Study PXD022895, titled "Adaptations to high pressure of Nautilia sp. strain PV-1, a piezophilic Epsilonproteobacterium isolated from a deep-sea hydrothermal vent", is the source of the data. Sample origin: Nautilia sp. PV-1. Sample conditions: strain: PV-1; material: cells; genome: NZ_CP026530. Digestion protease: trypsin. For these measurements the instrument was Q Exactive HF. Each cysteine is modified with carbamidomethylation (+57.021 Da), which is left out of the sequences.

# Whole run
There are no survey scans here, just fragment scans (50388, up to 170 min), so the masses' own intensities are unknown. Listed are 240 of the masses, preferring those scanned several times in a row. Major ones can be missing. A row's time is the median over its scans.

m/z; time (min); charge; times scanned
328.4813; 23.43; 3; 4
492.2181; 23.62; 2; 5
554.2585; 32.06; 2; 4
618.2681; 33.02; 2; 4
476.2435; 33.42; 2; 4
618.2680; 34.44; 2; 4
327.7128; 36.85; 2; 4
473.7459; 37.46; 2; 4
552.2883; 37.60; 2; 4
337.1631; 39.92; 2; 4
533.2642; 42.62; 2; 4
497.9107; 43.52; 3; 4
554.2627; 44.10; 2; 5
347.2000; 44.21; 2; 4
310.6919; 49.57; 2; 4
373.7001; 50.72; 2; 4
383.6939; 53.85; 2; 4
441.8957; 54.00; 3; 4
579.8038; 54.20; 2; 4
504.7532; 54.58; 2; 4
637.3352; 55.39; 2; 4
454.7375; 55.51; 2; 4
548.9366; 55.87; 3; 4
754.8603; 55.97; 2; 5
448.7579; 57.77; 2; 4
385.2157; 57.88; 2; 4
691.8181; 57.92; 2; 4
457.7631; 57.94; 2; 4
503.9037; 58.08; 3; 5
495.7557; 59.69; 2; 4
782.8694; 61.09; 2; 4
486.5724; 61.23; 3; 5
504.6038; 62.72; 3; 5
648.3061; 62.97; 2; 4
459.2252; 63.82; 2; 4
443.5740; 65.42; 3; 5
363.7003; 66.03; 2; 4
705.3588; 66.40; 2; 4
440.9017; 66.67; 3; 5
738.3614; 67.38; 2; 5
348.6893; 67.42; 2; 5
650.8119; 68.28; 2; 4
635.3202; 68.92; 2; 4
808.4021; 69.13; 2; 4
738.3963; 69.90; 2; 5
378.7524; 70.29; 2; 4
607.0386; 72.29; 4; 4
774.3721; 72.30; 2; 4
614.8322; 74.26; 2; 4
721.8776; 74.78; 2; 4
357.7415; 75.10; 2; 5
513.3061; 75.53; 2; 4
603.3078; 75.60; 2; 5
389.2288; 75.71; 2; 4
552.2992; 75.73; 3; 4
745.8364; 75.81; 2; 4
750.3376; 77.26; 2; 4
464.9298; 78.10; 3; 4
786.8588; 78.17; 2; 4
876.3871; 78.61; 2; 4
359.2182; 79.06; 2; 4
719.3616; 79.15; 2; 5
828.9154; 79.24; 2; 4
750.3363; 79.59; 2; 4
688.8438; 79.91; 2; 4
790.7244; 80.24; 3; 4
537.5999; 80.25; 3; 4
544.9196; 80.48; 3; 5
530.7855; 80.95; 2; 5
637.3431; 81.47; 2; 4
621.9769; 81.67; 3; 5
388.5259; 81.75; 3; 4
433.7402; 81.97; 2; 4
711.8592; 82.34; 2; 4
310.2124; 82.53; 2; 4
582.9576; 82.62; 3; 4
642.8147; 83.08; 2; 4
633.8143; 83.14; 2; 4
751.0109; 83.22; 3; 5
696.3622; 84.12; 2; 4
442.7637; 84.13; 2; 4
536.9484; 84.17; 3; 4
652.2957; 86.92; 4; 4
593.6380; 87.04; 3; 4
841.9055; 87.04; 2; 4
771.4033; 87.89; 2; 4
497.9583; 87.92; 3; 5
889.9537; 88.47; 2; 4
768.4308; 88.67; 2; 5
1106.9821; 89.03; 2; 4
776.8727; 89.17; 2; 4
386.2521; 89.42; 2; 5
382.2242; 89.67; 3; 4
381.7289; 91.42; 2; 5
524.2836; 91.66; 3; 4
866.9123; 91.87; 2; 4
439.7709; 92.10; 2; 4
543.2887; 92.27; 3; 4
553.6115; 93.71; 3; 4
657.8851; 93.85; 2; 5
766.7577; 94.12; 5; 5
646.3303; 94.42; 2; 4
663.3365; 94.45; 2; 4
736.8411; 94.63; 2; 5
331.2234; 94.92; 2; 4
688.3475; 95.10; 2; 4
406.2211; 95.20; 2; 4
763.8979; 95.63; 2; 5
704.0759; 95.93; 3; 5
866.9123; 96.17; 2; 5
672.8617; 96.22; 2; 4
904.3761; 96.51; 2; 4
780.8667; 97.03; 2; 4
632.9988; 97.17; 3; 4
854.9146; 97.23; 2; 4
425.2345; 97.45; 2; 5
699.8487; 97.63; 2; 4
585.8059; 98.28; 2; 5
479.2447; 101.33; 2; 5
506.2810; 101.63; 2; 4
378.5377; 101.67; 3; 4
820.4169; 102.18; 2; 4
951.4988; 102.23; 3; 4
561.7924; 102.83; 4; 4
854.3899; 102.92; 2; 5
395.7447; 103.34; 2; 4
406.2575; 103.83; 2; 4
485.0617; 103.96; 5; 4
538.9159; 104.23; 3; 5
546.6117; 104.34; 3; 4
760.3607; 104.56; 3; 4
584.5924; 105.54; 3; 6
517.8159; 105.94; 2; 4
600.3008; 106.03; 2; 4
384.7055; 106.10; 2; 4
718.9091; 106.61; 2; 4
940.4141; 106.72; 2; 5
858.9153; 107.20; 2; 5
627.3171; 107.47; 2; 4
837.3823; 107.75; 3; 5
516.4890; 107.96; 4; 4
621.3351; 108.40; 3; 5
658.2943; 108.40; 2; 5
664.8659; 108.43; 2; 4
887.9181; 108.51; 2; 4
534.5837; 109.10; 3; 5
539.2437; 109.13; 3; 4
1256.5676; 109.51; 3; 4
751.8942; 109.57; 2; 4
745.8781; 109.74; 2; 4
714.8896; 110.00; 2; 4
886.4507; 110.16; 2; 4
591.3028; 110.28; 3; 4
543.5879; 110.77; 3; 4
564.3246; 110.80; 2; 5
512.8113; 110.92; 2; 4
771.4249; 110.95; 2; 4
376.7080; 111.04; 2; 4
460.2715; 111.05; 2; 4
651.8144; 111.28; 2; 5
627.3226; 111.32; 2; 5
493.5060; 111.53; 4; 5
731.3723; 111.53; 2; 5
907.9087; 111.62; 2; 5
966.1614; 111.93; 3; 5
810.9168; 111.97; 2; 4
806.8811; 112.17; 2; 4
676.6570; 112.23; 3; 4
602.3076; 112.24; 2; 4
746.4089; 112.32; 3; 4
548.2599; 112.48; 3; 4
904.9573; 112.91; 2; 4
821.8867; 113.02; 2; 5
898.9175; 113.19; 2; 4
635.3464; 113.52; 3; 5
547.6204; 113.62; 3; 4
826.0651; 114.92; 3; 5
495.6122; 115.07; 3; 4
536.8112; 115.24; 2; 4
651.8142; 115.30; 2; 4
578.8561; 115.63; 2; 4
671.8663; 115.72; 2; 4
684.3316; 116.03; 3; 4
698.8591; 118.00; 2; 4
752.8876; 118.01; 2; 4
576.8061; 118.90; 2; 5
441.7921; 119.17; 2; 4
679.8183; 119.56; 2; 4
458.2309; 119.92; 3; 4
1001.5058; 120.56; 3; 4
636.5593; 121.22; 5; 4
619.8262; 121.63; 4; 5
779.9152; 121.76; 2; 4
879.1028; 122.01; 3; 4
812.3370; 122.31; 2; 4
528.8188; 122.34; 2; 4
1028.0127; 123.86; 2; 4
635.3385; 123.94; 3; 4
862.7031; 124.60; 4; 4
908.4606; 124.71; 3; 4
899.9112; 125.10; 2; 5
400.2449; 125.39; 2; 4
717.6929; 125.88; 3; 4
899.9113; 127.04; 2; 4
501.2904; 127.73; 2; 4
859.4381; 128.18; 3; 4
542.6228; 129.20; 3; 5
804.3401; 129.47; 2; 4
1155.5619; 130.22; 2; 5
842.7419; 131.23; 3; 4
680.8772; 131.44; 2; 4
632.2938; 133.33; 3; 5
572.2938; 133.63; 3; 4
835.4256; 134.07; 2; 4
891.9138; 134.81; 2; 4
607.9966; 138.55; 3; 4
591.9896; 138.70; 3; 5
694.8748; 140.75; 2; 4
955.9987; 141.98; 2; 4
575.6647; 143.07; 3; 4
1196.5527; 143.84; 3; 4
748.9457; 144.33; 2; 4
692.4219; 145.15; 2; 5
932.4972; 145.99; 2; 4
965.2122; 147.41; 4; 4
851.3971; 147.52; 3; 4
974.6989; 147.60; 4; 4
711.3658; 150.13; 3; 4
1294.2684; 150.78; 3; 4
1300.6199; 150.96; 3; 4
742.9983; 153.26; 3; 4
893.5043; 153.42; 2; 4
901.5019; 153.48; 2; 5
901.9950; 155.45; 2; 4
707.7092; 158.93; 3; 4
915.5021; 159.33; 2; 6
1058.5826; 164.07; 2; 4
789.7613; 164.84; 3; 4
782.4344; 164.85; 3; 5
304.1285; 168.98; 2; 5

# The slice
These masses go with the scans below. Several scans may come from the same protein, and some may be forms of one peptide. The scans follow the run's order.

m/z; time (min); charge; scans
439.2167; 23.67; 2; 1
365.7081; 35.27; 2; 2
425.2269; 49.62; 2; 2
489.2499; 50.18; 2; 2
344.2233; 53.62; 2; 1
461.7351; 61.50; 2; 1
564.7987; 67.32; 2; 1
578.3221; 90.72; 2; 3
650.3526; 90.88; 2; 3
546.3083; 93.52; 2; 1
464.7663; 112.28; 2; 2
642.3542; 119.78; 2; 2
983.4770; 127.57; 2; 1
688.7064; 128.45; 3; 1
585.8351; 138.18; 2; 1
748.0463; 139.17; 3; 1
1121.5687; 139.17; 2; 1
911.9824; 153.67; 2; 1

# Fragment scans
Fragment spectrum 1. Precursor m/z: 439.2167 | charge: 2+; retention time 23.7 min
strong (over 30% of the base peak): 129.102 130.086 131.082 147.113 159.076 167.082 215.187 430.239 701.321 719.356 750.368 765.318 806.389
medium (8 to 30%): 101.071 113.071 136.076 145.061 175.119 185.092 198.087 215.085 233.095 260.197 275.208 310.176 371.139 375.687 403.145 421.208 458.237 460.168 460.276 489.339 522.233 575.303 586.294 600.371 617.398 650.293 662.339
What each peak is: 129.102 (y(1)-H2O+); 130.086 (y(1)-NH3+); 131.082 (a(2)+); 147.113 (y(1)+); 159.076 (b(2)+); 198.087 (b(3)-H2O+); 260.197 (y(2)+); 403.145 (SDEA internal); 460.276 (y(4)+); 575.303 (y(5)+); 662.339 (y(6)+); 719.356 (y(7)+); 806.389 (y(8)+)
Interpretation: ASGSDEAIK
Conf.: very strong, 99%
From: Large ribosomal subunit assembly factor BipA (typA, B9L646, Nautilia profundicola)

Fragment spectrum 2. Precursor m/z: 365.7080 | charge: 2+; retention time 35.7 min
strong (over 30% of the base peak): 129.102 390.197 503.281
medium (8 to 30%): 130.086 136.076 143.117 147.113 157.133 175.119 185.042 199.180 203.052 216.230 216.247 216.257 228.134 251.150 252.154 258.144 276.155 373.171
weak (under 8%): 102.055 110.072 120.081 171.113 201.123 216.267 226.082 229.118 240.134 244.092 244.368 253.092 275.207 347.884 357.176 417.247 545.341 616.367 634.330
What each peak is: 102.055 (imm(E)); 129.102 (y(1)-H2O+); 130.086 (y(1)-NH3+); 143.117 (GI-CO internal); 147.113 (y(1)+); 171.113 (GI internal); 226.082 (NE-H2O internal); 228.134 (b(3)+); 244.092 (NE internal); 258.144 (y(2)-H2O+); 276.155 (y(2)+); 357.176 (INE internal); 373.171 (y(3)-NH3+); 390.197 (y(3)+); 503.281 (y(4)+); 616.367 (y(5)+)
Interpretation: GGIINEK
Conf.: strong, 95%
From: D-isomer specific 2-hydroxyacid dehydrogenase, NAD-binding (NAMH_0061, B9L794, Nautilia profundicola)

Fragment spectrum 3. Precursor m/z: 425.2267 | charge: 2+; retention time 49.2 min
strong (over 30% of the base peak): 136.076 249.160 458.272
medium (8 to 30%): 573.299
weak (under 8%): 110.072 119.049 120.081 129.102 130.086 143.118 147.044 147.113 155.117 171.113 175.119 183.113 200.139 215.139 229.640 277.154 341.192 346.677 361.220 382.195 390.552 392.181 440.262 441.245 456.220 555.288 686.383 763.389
What each peak is: 136.076 (imm(Y)); 175.119 (y(1)+); 229.640 (y(4)++); 249.160 (a(2)+); 277.154 (b(2)+); 361.220 (y(3)+); 392.181 (b(3)+); 440.262 (y(4)-H2O+); 441.245 (y(4)-NH3+); 458.272 (y(4)+); 555.288 (y(5)-H2O+); 573.299 (y(5)+); 686.383 (y(6)+)
Interpretation: YLDPSVR
Conf.: very strong, 99%
From: Large ribosomal subunit assembly factor BipA (typA, B9L646, Nautilia profundicola)

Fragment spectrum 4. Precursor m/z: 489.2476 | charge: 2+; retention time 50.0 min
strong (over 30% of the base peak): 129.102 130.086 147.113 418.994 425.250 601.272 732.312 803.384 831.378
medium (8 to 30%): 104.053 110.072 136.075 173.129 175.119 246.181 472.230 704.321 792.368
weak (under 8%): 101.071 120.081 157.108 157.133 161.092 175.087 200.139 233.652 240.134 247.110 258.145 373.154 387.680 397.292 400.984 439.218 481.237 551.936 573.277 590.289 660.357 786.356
What each peak is: 104.053 (imm(M)); 129.102 (y(1)-H2O+); 130.086 (y(1)-NH3+); 147.113 (y(1)+); 246.181 (y(2)+); 472.230 (b(3)+); 573.277 (a(4)+); 601.272 (b(4)+); 704.321 (a(5)+); 732.312 (b(5)+); 803.384 (a(6)+); 831.378 (b(6)+)
Interpretation: RWEEMVK
Conf.: moderate, 70%
From: Small ribosomal subunit protein bS6 (rpsF, B9L5W9, Nautilia profundicola), if the peptide is right

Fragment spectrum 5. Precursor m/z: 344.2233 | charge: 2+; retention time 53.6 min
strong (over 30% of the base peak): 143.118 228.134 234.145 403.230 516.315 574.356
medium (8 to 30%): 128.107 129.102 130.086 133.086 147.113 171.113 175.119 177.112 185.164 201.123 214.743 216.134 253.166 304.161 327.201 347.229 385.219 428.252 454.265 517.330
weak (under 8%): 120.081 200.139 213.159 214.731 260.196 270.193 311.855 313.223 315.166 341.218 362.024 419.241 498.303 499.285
What each peak is: 129.102 (y(1)-H2O+); 130.086 (y(1)-NH3+); 143.118 (a(2)+); 147.113 (y(1)+); 171.113 (b(2)+); 200.139 (a(3)+); 201.123 (LS internal); 216.134 (y(2)-H2O+); 228.134 (b(3)+); 234.145 (y(2)+); 313.223 (a(4)+); 341.218 (b(4)+); 347.229 (y(3)+); 517.330 (y(5)+); 574.356 (y(6)+)
Interpretation: IGGILSK
Conf.: very strong, 99%
From: Demethylmenaquinone methyltransferase (menG, B9L936, Nautilia profundicola)

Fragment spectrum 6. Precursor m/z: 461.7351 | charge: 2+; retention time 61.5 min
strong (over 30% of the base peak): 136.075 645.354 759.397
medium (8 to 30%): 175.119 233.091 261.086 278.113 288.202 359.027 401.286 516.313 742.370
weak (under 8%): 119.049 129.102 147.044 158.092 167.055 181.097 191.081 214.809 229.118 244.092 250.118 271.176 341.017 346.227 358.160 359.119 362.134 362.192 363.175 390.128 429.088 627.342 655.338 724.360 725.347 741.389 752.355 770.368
What each peak is: 136.075 (imm(Y)); 158.092 (y(1)-NH3+); 175.119 (y(1)+); 229.118 (DL internal); 244.092 (NE internal); 250.118 (a(2)+); 261.086 (b(2)-NH3+); 271.176 (y(2)-NH3+); 278.113 (b(2)+); 288.202 (y(2)+); 358.160 (EDL internal); 359.119 (NED internal); 390.128 (b(3)-NH3+); 401.286 (y(3)+); 516.313 (y(4)+); 627.342 (y(5)-H2O+); 645.354 (y(5)+); 741.389 (y(6)-H2O+); 742.370 (y(6)-NH3+); 759.397 (y(6)+)
Interpretation: YNEDLLR
Conf.: very strong, 99%
From: Small ribosomal subunit protein bS6 (rpsF, B9L5W9, Nautilia profundicola)

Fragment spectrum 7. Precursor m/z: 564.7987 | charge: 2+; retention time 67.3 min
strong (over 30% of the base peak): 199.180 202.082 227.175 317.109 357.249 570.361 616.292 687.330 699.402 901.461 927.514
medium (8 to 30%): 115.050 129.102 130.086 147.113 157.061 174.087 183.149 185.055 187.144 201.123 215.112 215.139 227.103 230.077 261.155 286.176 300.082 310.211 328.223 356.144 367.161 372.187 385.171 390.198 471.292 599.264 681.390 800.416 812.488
What each peak is: 129.102 (y(1)-H2O+); 130.086 (y(1)-NH3+); 147.113 (y(1)+); 174.087 (a(2)+); 185.055 (b(2)-NH3+); 202.082 (b(2)+); 300.082 (b(3)-NH3+); 317.109 (b(3)+); 357.249 (y(3)+); 471.292 (y(4)+); 570.361 (y(5)+); 681.390 (y(6)-H2O+); 699.402 (y(6)+); 812.488 (y(7)+); 927.514 (y(8)+)
Interpretation: SNDLEVNPIK
Conf.: very strong, 99%
From: Large ribosomal subunit assembly factor BipA (typA, B9L646, Nautilia profundicola)

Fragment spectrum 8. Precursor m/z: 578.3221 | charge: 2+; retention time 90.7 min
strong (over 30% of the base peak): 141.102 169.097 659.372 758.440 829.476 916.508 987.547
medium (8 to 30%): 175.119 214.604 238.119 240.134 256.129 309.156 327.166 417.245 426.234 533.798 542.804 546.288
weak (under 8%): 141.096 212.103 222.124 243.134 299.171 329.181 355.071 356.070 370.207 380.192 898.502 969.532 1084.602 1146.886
What each peak is: 141.102 (a(2)+); 169.097 (b(2)+); 175.119 (y(1)+); 222.124 (b(3)-H2O+); 238.119 (PAS-H2O internal); 240.134 (b(3)+); 243.134 (LE internal); 256.129 (PAS internal); 299.171 (a(4)+); 309.156 (b(4)-H2O+); 327.166 (b(4)+); 329.181 (ASAV internal); 380.192 (b(5)-H2O+); 417.245 (y(3)+); 426.234 (PASAV internal); 533.798 (y(10)-H2O++); 542.804 (y(10)++); 546.288 (y(4)+); 659.372 (y(5)+); 758.440 (y(6)+); 829.476 (y(7)+); 898.502 (y(8)-H2O+); 916.508 (y(8)+); 969.532 (y(9)-H2O+); 987.547 (y(9)+); 1084.602 (y(10)+)
Interpretation: APASAVLELER
Conf.: very strong, 99%
From: Small ribosomal subunit protein bS6 (rpsF, B9L5W9, Nautilia profundicola)

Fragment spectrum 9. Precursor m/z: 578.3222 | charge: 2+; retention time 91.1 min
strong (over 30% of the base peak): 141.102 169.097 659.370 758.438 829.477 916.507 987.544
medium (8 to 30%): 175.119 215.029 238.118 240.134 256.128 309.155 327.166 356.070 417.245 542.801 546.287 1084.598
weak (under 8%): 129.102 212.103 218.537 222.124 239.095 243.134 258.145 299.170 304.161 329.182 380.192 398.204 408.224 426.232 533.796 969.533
The same precursor as scan 8 and at about the same time. The peaks in common include scan 8's y(4)+, y(5)+, y(6)+, y(7)+, y(8)+, y(9)+, y(10)+ and y(10)++.
What each peak is: 141.102 (a(2)+); 169.097 (b(2)+); 175.119 (y(1)+); 222.124 (b(3)-H2O+); 238.118 (PAS-H2O internal); 240.134 (b(3)+); 243.134 (LE internal); 256.128 (PAS internal); 258.145 (SAV internal); 299.170 (a(4)+); 304.161 (y(2)+); 309.155 (b(4)-H2O+); 327.166 (b(4)+); 329.182 (ASAV internal); 380.192 (b(5)-H2O+); 398.204 (b(5)+); 417.245 (y(3)+); 426.232 (PASAV internal); 533.796 (y(10)-H2O++); 542.801 (y(10)++); 546.287 (y(4)+); 659.370 (y(5)+); 758.438 (y(6)+); 829.477 (y(7)+); 916.507 (y(8)+); 969.533 (y(9)-H2O+); 987.544 (y(9)+); 1084.598 (y(10)+)
Interpretation: APASAVLELER
Conf.: very strong, 99%
From: Small ribosomal subunit protein bS6 (rpsF, B9L5W9, Nautilia profundicola)

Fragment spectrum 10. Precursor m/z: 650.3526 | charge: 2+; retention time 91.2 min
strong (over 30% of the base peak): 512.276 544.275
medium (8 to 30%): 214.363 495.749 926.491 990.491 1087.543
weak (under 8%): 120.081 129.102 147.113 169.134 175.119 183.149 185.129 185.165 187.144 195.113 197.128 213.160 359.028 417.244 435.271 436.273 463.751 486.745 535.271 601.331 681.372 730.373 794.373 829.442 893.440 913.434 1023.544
What each peak is: no assignments
Interpretation: not identified

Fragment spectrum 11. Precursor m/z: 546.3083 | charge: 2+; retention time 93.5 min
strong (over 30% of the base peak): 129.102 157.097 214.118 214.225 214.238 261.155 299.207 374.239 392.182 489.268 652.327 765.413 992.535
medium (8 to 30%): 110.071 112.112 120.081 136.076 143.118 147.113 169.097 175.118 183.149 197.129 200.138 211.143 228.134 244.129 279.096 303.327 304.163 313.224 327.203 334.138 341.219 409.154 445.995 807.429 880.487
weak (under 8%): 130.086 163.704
What each peak is: 129.102 (a(2)+); 130.086 (y(1)-NH3+); 136.076 (imm(Y)); 147.113 (y(1)+); 157.097 (b(2)+); 200.138 (IN-CO internal); 214.118 (b(3)+); 228.134 (IN internal); 244.129 (y(2)-NH3+); 261.155 (y(2)+); 279.096 (YD internal); 299.207 (a(4)+); 327.203 (b(4)+); 341.219 (GGLI internal); 374.239 (y(3)+); 392.182 (IYD internal); 489.268 (y(4)+); 652.327 (y(5)+); 765.413 (y(6)+); 992.535 (y(9)+)
Interpretation: VGGLIYDINK
Conf.: very strong, 99%
From: Uncharacterized protein (NAMH_1137, B9LA75, Nautilia profundicola)

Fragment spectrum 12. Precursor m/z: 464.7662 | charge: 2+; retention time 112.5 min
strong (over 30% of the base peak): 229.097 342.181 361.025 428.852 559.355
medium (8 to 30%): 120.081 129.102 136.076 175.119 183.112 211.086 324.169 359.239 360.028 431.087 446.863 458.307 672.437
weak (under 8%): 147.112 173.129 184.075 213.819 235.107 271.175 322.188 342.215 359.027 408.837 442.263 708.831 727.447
What each peak is: no assignments
Interpretation: no confident match

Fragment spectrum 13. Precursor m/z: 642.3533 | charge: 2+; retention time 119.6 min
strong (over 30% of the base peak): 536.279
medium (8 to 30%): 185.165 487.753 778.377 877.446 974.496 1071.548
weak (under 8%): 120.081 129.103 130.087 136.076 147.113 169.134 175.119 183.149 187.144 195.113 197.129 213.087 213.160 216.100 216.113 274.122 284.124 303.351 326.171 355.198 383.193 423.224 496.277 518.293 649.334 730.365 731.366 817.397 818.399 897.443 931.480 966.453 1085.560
What each peak is: no assignments
Interpretation: unassigned

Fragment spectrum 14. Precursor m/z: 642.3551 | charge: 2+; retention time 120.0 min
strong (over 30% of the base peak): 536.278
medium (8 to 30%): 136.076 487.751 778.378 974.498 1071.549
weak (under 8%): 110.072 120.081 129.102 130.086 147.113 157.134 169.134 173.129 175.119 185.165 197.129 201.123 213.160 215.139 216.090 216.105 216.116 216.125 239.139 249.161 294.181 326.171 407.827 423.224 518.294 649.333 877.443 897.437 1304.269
What each peak is: no assignments
Interpretation: no peptide assigned

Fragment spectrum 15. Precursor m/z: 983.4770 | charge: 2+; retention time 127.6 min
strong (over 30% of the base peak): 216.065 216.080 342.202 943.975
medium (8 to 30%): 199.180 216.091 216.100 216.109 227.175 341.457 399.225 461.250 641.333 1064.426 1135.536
What each peak is: 199.180 (a(2)+); 216.100 (GTG internal); 227.175 (b(2)+); 342.202 (b(3)+); 399.225 (LDVA internal); 461.250 (y(3)+); 1135.536 (y(9)+)
Interpretation: ILDVACGTGDM(ox)IEIWQK isolated at M+1
Conf.: strong, 85%
From: Demethylmenaquinone methyltransferase (menG, B9L936, Nautilia profundicola)

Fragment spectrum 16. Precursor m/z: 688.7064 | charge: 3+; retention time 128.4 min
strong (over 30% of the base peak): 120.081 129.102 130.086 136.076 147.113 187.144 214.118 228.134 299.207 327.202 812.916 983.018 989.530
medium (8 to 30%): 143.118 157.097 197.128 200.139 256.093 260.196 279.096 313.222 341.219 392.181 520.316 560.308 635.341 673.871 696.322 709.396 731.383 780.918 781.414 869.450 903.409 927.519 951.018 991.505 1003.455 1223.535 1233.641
Against scan 11, this peptide measures about 972.50 Da heavier. The peaks in common include scan 11's b(2)+, b(3)+, b(4)+ and y(1)+. Shifted by that mass: scan 11's y(2)+ to 1233.641 (y(10)+ here).
What each peak is: 129.102 (a(2)+); 130.086 (y(1)-NH3+); 136.076 (imm(Y)); 147.113 (y(1)+); 157.097 (b(2)+); 200.139 (IN-CO internal); 214.118 (b(3)+); 228.134 (IN internal); 260.196 (y(2)+); 279.096 (YD internal); 299.207 (a(4)+); 327.202 (b(4)+); 341.219 (GGLI internal); 392.181 (IYD internal); 520.316 (y(4)+); 560.308 (y(9)++); 635.341 (y(5)+); 673.871 (y(11)++); 731.383 (y(12)++); 780.918 (y(13)-CH4SO++); 781.414 (y(13)-CH4SO++ isotope); 812.916 (y(13)++); 869.450 (y(14)++); 951.018 (y(17)-CH4SO++); 983.018 (y(17)++); 991.505 (y(8)+); 1233.641 (y(10)+)
Interpretation: VGGLIYDINKEQVDLM(ox)LK
Conf.: very strong, 99%
From: Uncharacterized protein (NAMH_1137, B9LA75, Nautilia profundicola)

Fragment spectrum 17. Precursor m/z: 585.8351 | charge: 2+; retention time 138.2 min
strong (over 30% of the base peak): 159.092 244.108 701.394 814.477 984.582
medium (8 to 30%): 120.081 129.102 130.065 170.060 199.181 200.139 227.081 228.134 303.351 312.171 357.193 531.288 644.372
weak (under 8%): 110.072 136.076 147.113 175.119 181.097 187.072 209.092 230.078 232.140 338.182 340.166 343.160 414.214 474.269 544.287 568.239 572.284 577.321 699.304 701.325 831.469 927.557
What each peak is: 159.092 (imm(W)); 175.119 (y(1)+); 187.072 (GE internal); 228.134 (GLG internal); 232.140 (y(2)+); 244.108 (b(2)+); 357.193 (b(3)+); 474.269 (y(4)+); 531.288 (y(5)+); 577.321 (precursor-NH3++); 644.372 (y(6)+); 701.394 (y(7)+); 814.477 (y(8)+); 927.557 (y(9)+); 984.582 (y(10)+)
Interpretation: WGIIGLGEIGR
Conf.: very strong, 99%
From: D-isomer specific 2-hydroxyacid dehydrogenase, NAD-binding (NAMH_0061, B9L794, Nautilia profundicola)

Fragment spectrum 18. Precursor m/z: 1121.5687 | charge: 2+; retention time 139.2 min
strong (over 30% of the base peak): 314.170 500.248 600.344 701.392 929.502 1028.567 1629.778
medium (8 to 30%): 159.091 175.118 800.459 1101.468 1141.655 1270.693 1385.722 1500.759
What each peak is: 159.091 (imm(W)); 175.118 (y(1)+); 314.170 (b(3)+); 500.248 (b(4)+); 600.344 (y(5)+); 701.392 (y(6)+); 800.459 (y(7)+); 929.502 (y(8)+); 1028.567 (y(9)+); 1101.468 (b(9)+); 1141.655 (y(10)+); 1270.693 (y(11)+); 1385.722 (y(12)+); 1500.759 (y(13)+); 1629.778 (y(14)+)
Interpretation: ALEWIEDDELVEVTPQSIR
Conf.: very strong, 99%
From: Large ribosomal subunit assembly factor BipA (typA, B9L646, Nautilia profundicola)

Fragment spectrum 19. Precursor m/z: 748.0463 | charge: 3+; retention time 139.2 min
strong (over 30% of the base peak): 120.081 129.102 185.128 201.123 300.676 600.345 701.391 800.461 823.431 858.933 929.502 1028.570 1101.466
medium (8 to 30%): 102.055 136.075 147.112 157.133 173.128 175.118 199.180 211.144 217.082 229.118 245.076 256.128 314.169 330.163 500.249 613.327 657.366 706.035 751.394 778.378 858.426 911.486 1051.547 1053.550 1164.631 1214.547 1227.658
The same neutral mass as scan 18, at another charge and at about the same time. Shared peaks include that scan's b(4)+, b(9)+, y(1)+, y(5)+, y(6)+, y(7)+, y(8)+ and y(9)+.
What each peak is: 102.055 (imm(E)); 157.133 (a(2)+); 173.128 (VT-CO internal); 175.118 (y(1)+); 185.128 (b(2)+); 201.123 (VT internal); 217.082 (ED-CO internal); 229.118 (VE internal); 245.076 (ED internal); 300.676 (y(5)++); 314.169 (b(3)+); 330.163 (EVT internal); 500.249 (b(4)+); 600.345 (y(5)+); 613.327 (b(5)+); 701.391 (y(6)+); 800.461 (y(7)+); 911.486 (y(8)-H2O+); 929.502 (y(8)+); 1028.570 (y(9)+); 1101.466 (b(9)+); 1214.547 (b(10)+)
Interpretation: ALEWIEDDELVEVTPQSIR
Conf.: very strong, 99%
From: Large ribosomal subunit assembly factor BipA (typA, B9L646, Nautilia profundicola)

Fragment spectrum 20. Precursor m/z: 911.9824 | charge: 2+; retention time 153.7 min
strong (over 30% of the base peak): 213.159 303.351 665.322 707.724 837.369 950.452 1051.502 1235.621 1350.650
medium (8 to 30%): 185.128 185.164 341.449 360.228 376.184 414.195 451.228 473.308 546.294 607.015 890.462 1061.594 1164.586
What each peak is: 185.128 (AL internal); 185.164 (a(2)+); 213.159 (b(2)+); 360.228 (b(3)+); 376.184 (FLD internal); 451.228 (y(3)+); 473.308 (b(4)+); 665.322 (y(5)+); 837.369 (y(7)+); 950.452 (y(8)+); 1051.502 (y(9)+); 1164.586 (y(10)+); 1235.621 (y(11)+); 1350.650 (y(12)+)
Interpretation: IVFLDALTLGDVDFER
Conf.: very strong, 99%
From: D-isomer specific 2-hydroxyacid dehydrogenase, NAD-binding (NAMH_0061, B9L794, Nautilia profundicola)

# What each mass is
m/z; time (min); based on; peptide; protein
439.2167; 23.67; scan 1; ASGSDEAIK; typA
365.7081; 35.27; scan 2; GGIINEK; D-isomer specific 2-hydroxyacid dehydrogenase, NAD-binding (B9L794)
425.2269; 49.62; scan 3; YLDPSVR; typA
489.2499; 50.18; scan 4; RWEEMVK (uncertain); rpsF, if the peptide is right
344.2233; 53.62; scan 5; IGGILSK; menG
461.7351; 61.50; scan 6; YNEDLLR; rpsF
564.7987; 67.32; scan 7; SNDLEVNPIK; typA
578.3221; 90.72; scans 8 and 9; APASAVLELER; rpsF
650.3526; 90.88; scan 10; unknown; -
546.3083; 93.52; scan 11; VGGLIYDINK; Uncharacterized protein (B9LA75)
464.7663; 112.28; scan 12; unknown; -
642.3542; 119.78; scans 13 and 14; unknown; -
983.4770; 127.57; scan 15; ILDVACGTGDM(ox)IEIWQK isolated at M+1; menG
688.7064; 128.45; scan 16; VGGLIYDINKEQVDLM(ox)LK; Uncharacterized protein (B9LA75)
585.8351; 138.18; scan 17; WGIIGLGEIGR; D-isomer specific 2-hydroxyacid dehydrogenase, NAD-binding (B9L794)
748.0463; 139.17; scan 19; ALEWIEDDELVEVTPQSIR; typA
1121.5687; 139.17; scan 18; ALEWIEDDELVEVTPQSIR; typA
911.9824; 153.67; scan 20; IVFLDALTLGDVDFER; D-isomer specific 2-hydroxyacid dehydrogenase, NAD-binding (B9L794)

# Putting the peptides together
- Scans 1, 3, 7, 18 and 19: 4 peptides of Large ribosomal subunit assembly factor BipA (typA, B9L646, Nautilia profundicola). These scans cover residues 527-536, 545-553, 565-583 and 588-594 of its 602 residues.
- Scans 2, 17 and 20: 3 peptides of D-isomer specific 2-hydroxyacid dehydrogenase, NAD-binding (NAMH_0061, B9L794, Nautilia profundicola). These scans cover residues 3-18, 145-155 and 231-237 of its 306 residues.
- Scans 5 and 15: 2 peptides of Demethylmenaquinone methyltransferase (menG, B9L936, Nautilia profundicola). These scans cover residues 52-68 and 177-183 of its 233 residues.
- Scans 6, 8 and 9: 2 peptides of Small ribosomal subunit protein bS6 (rpsF, B9L5W9, Nautilia profundicola). These scans cover residues 69-79 and 83-89 of its 111 residues. Scan 4 may belong here too.
- Scans 11 and 16: 2 peptides of Uncharacterized protein (NAMH_1137, B9LA75, Nautilia profundicola). These scans cover residues 93-110 of its 146 residues.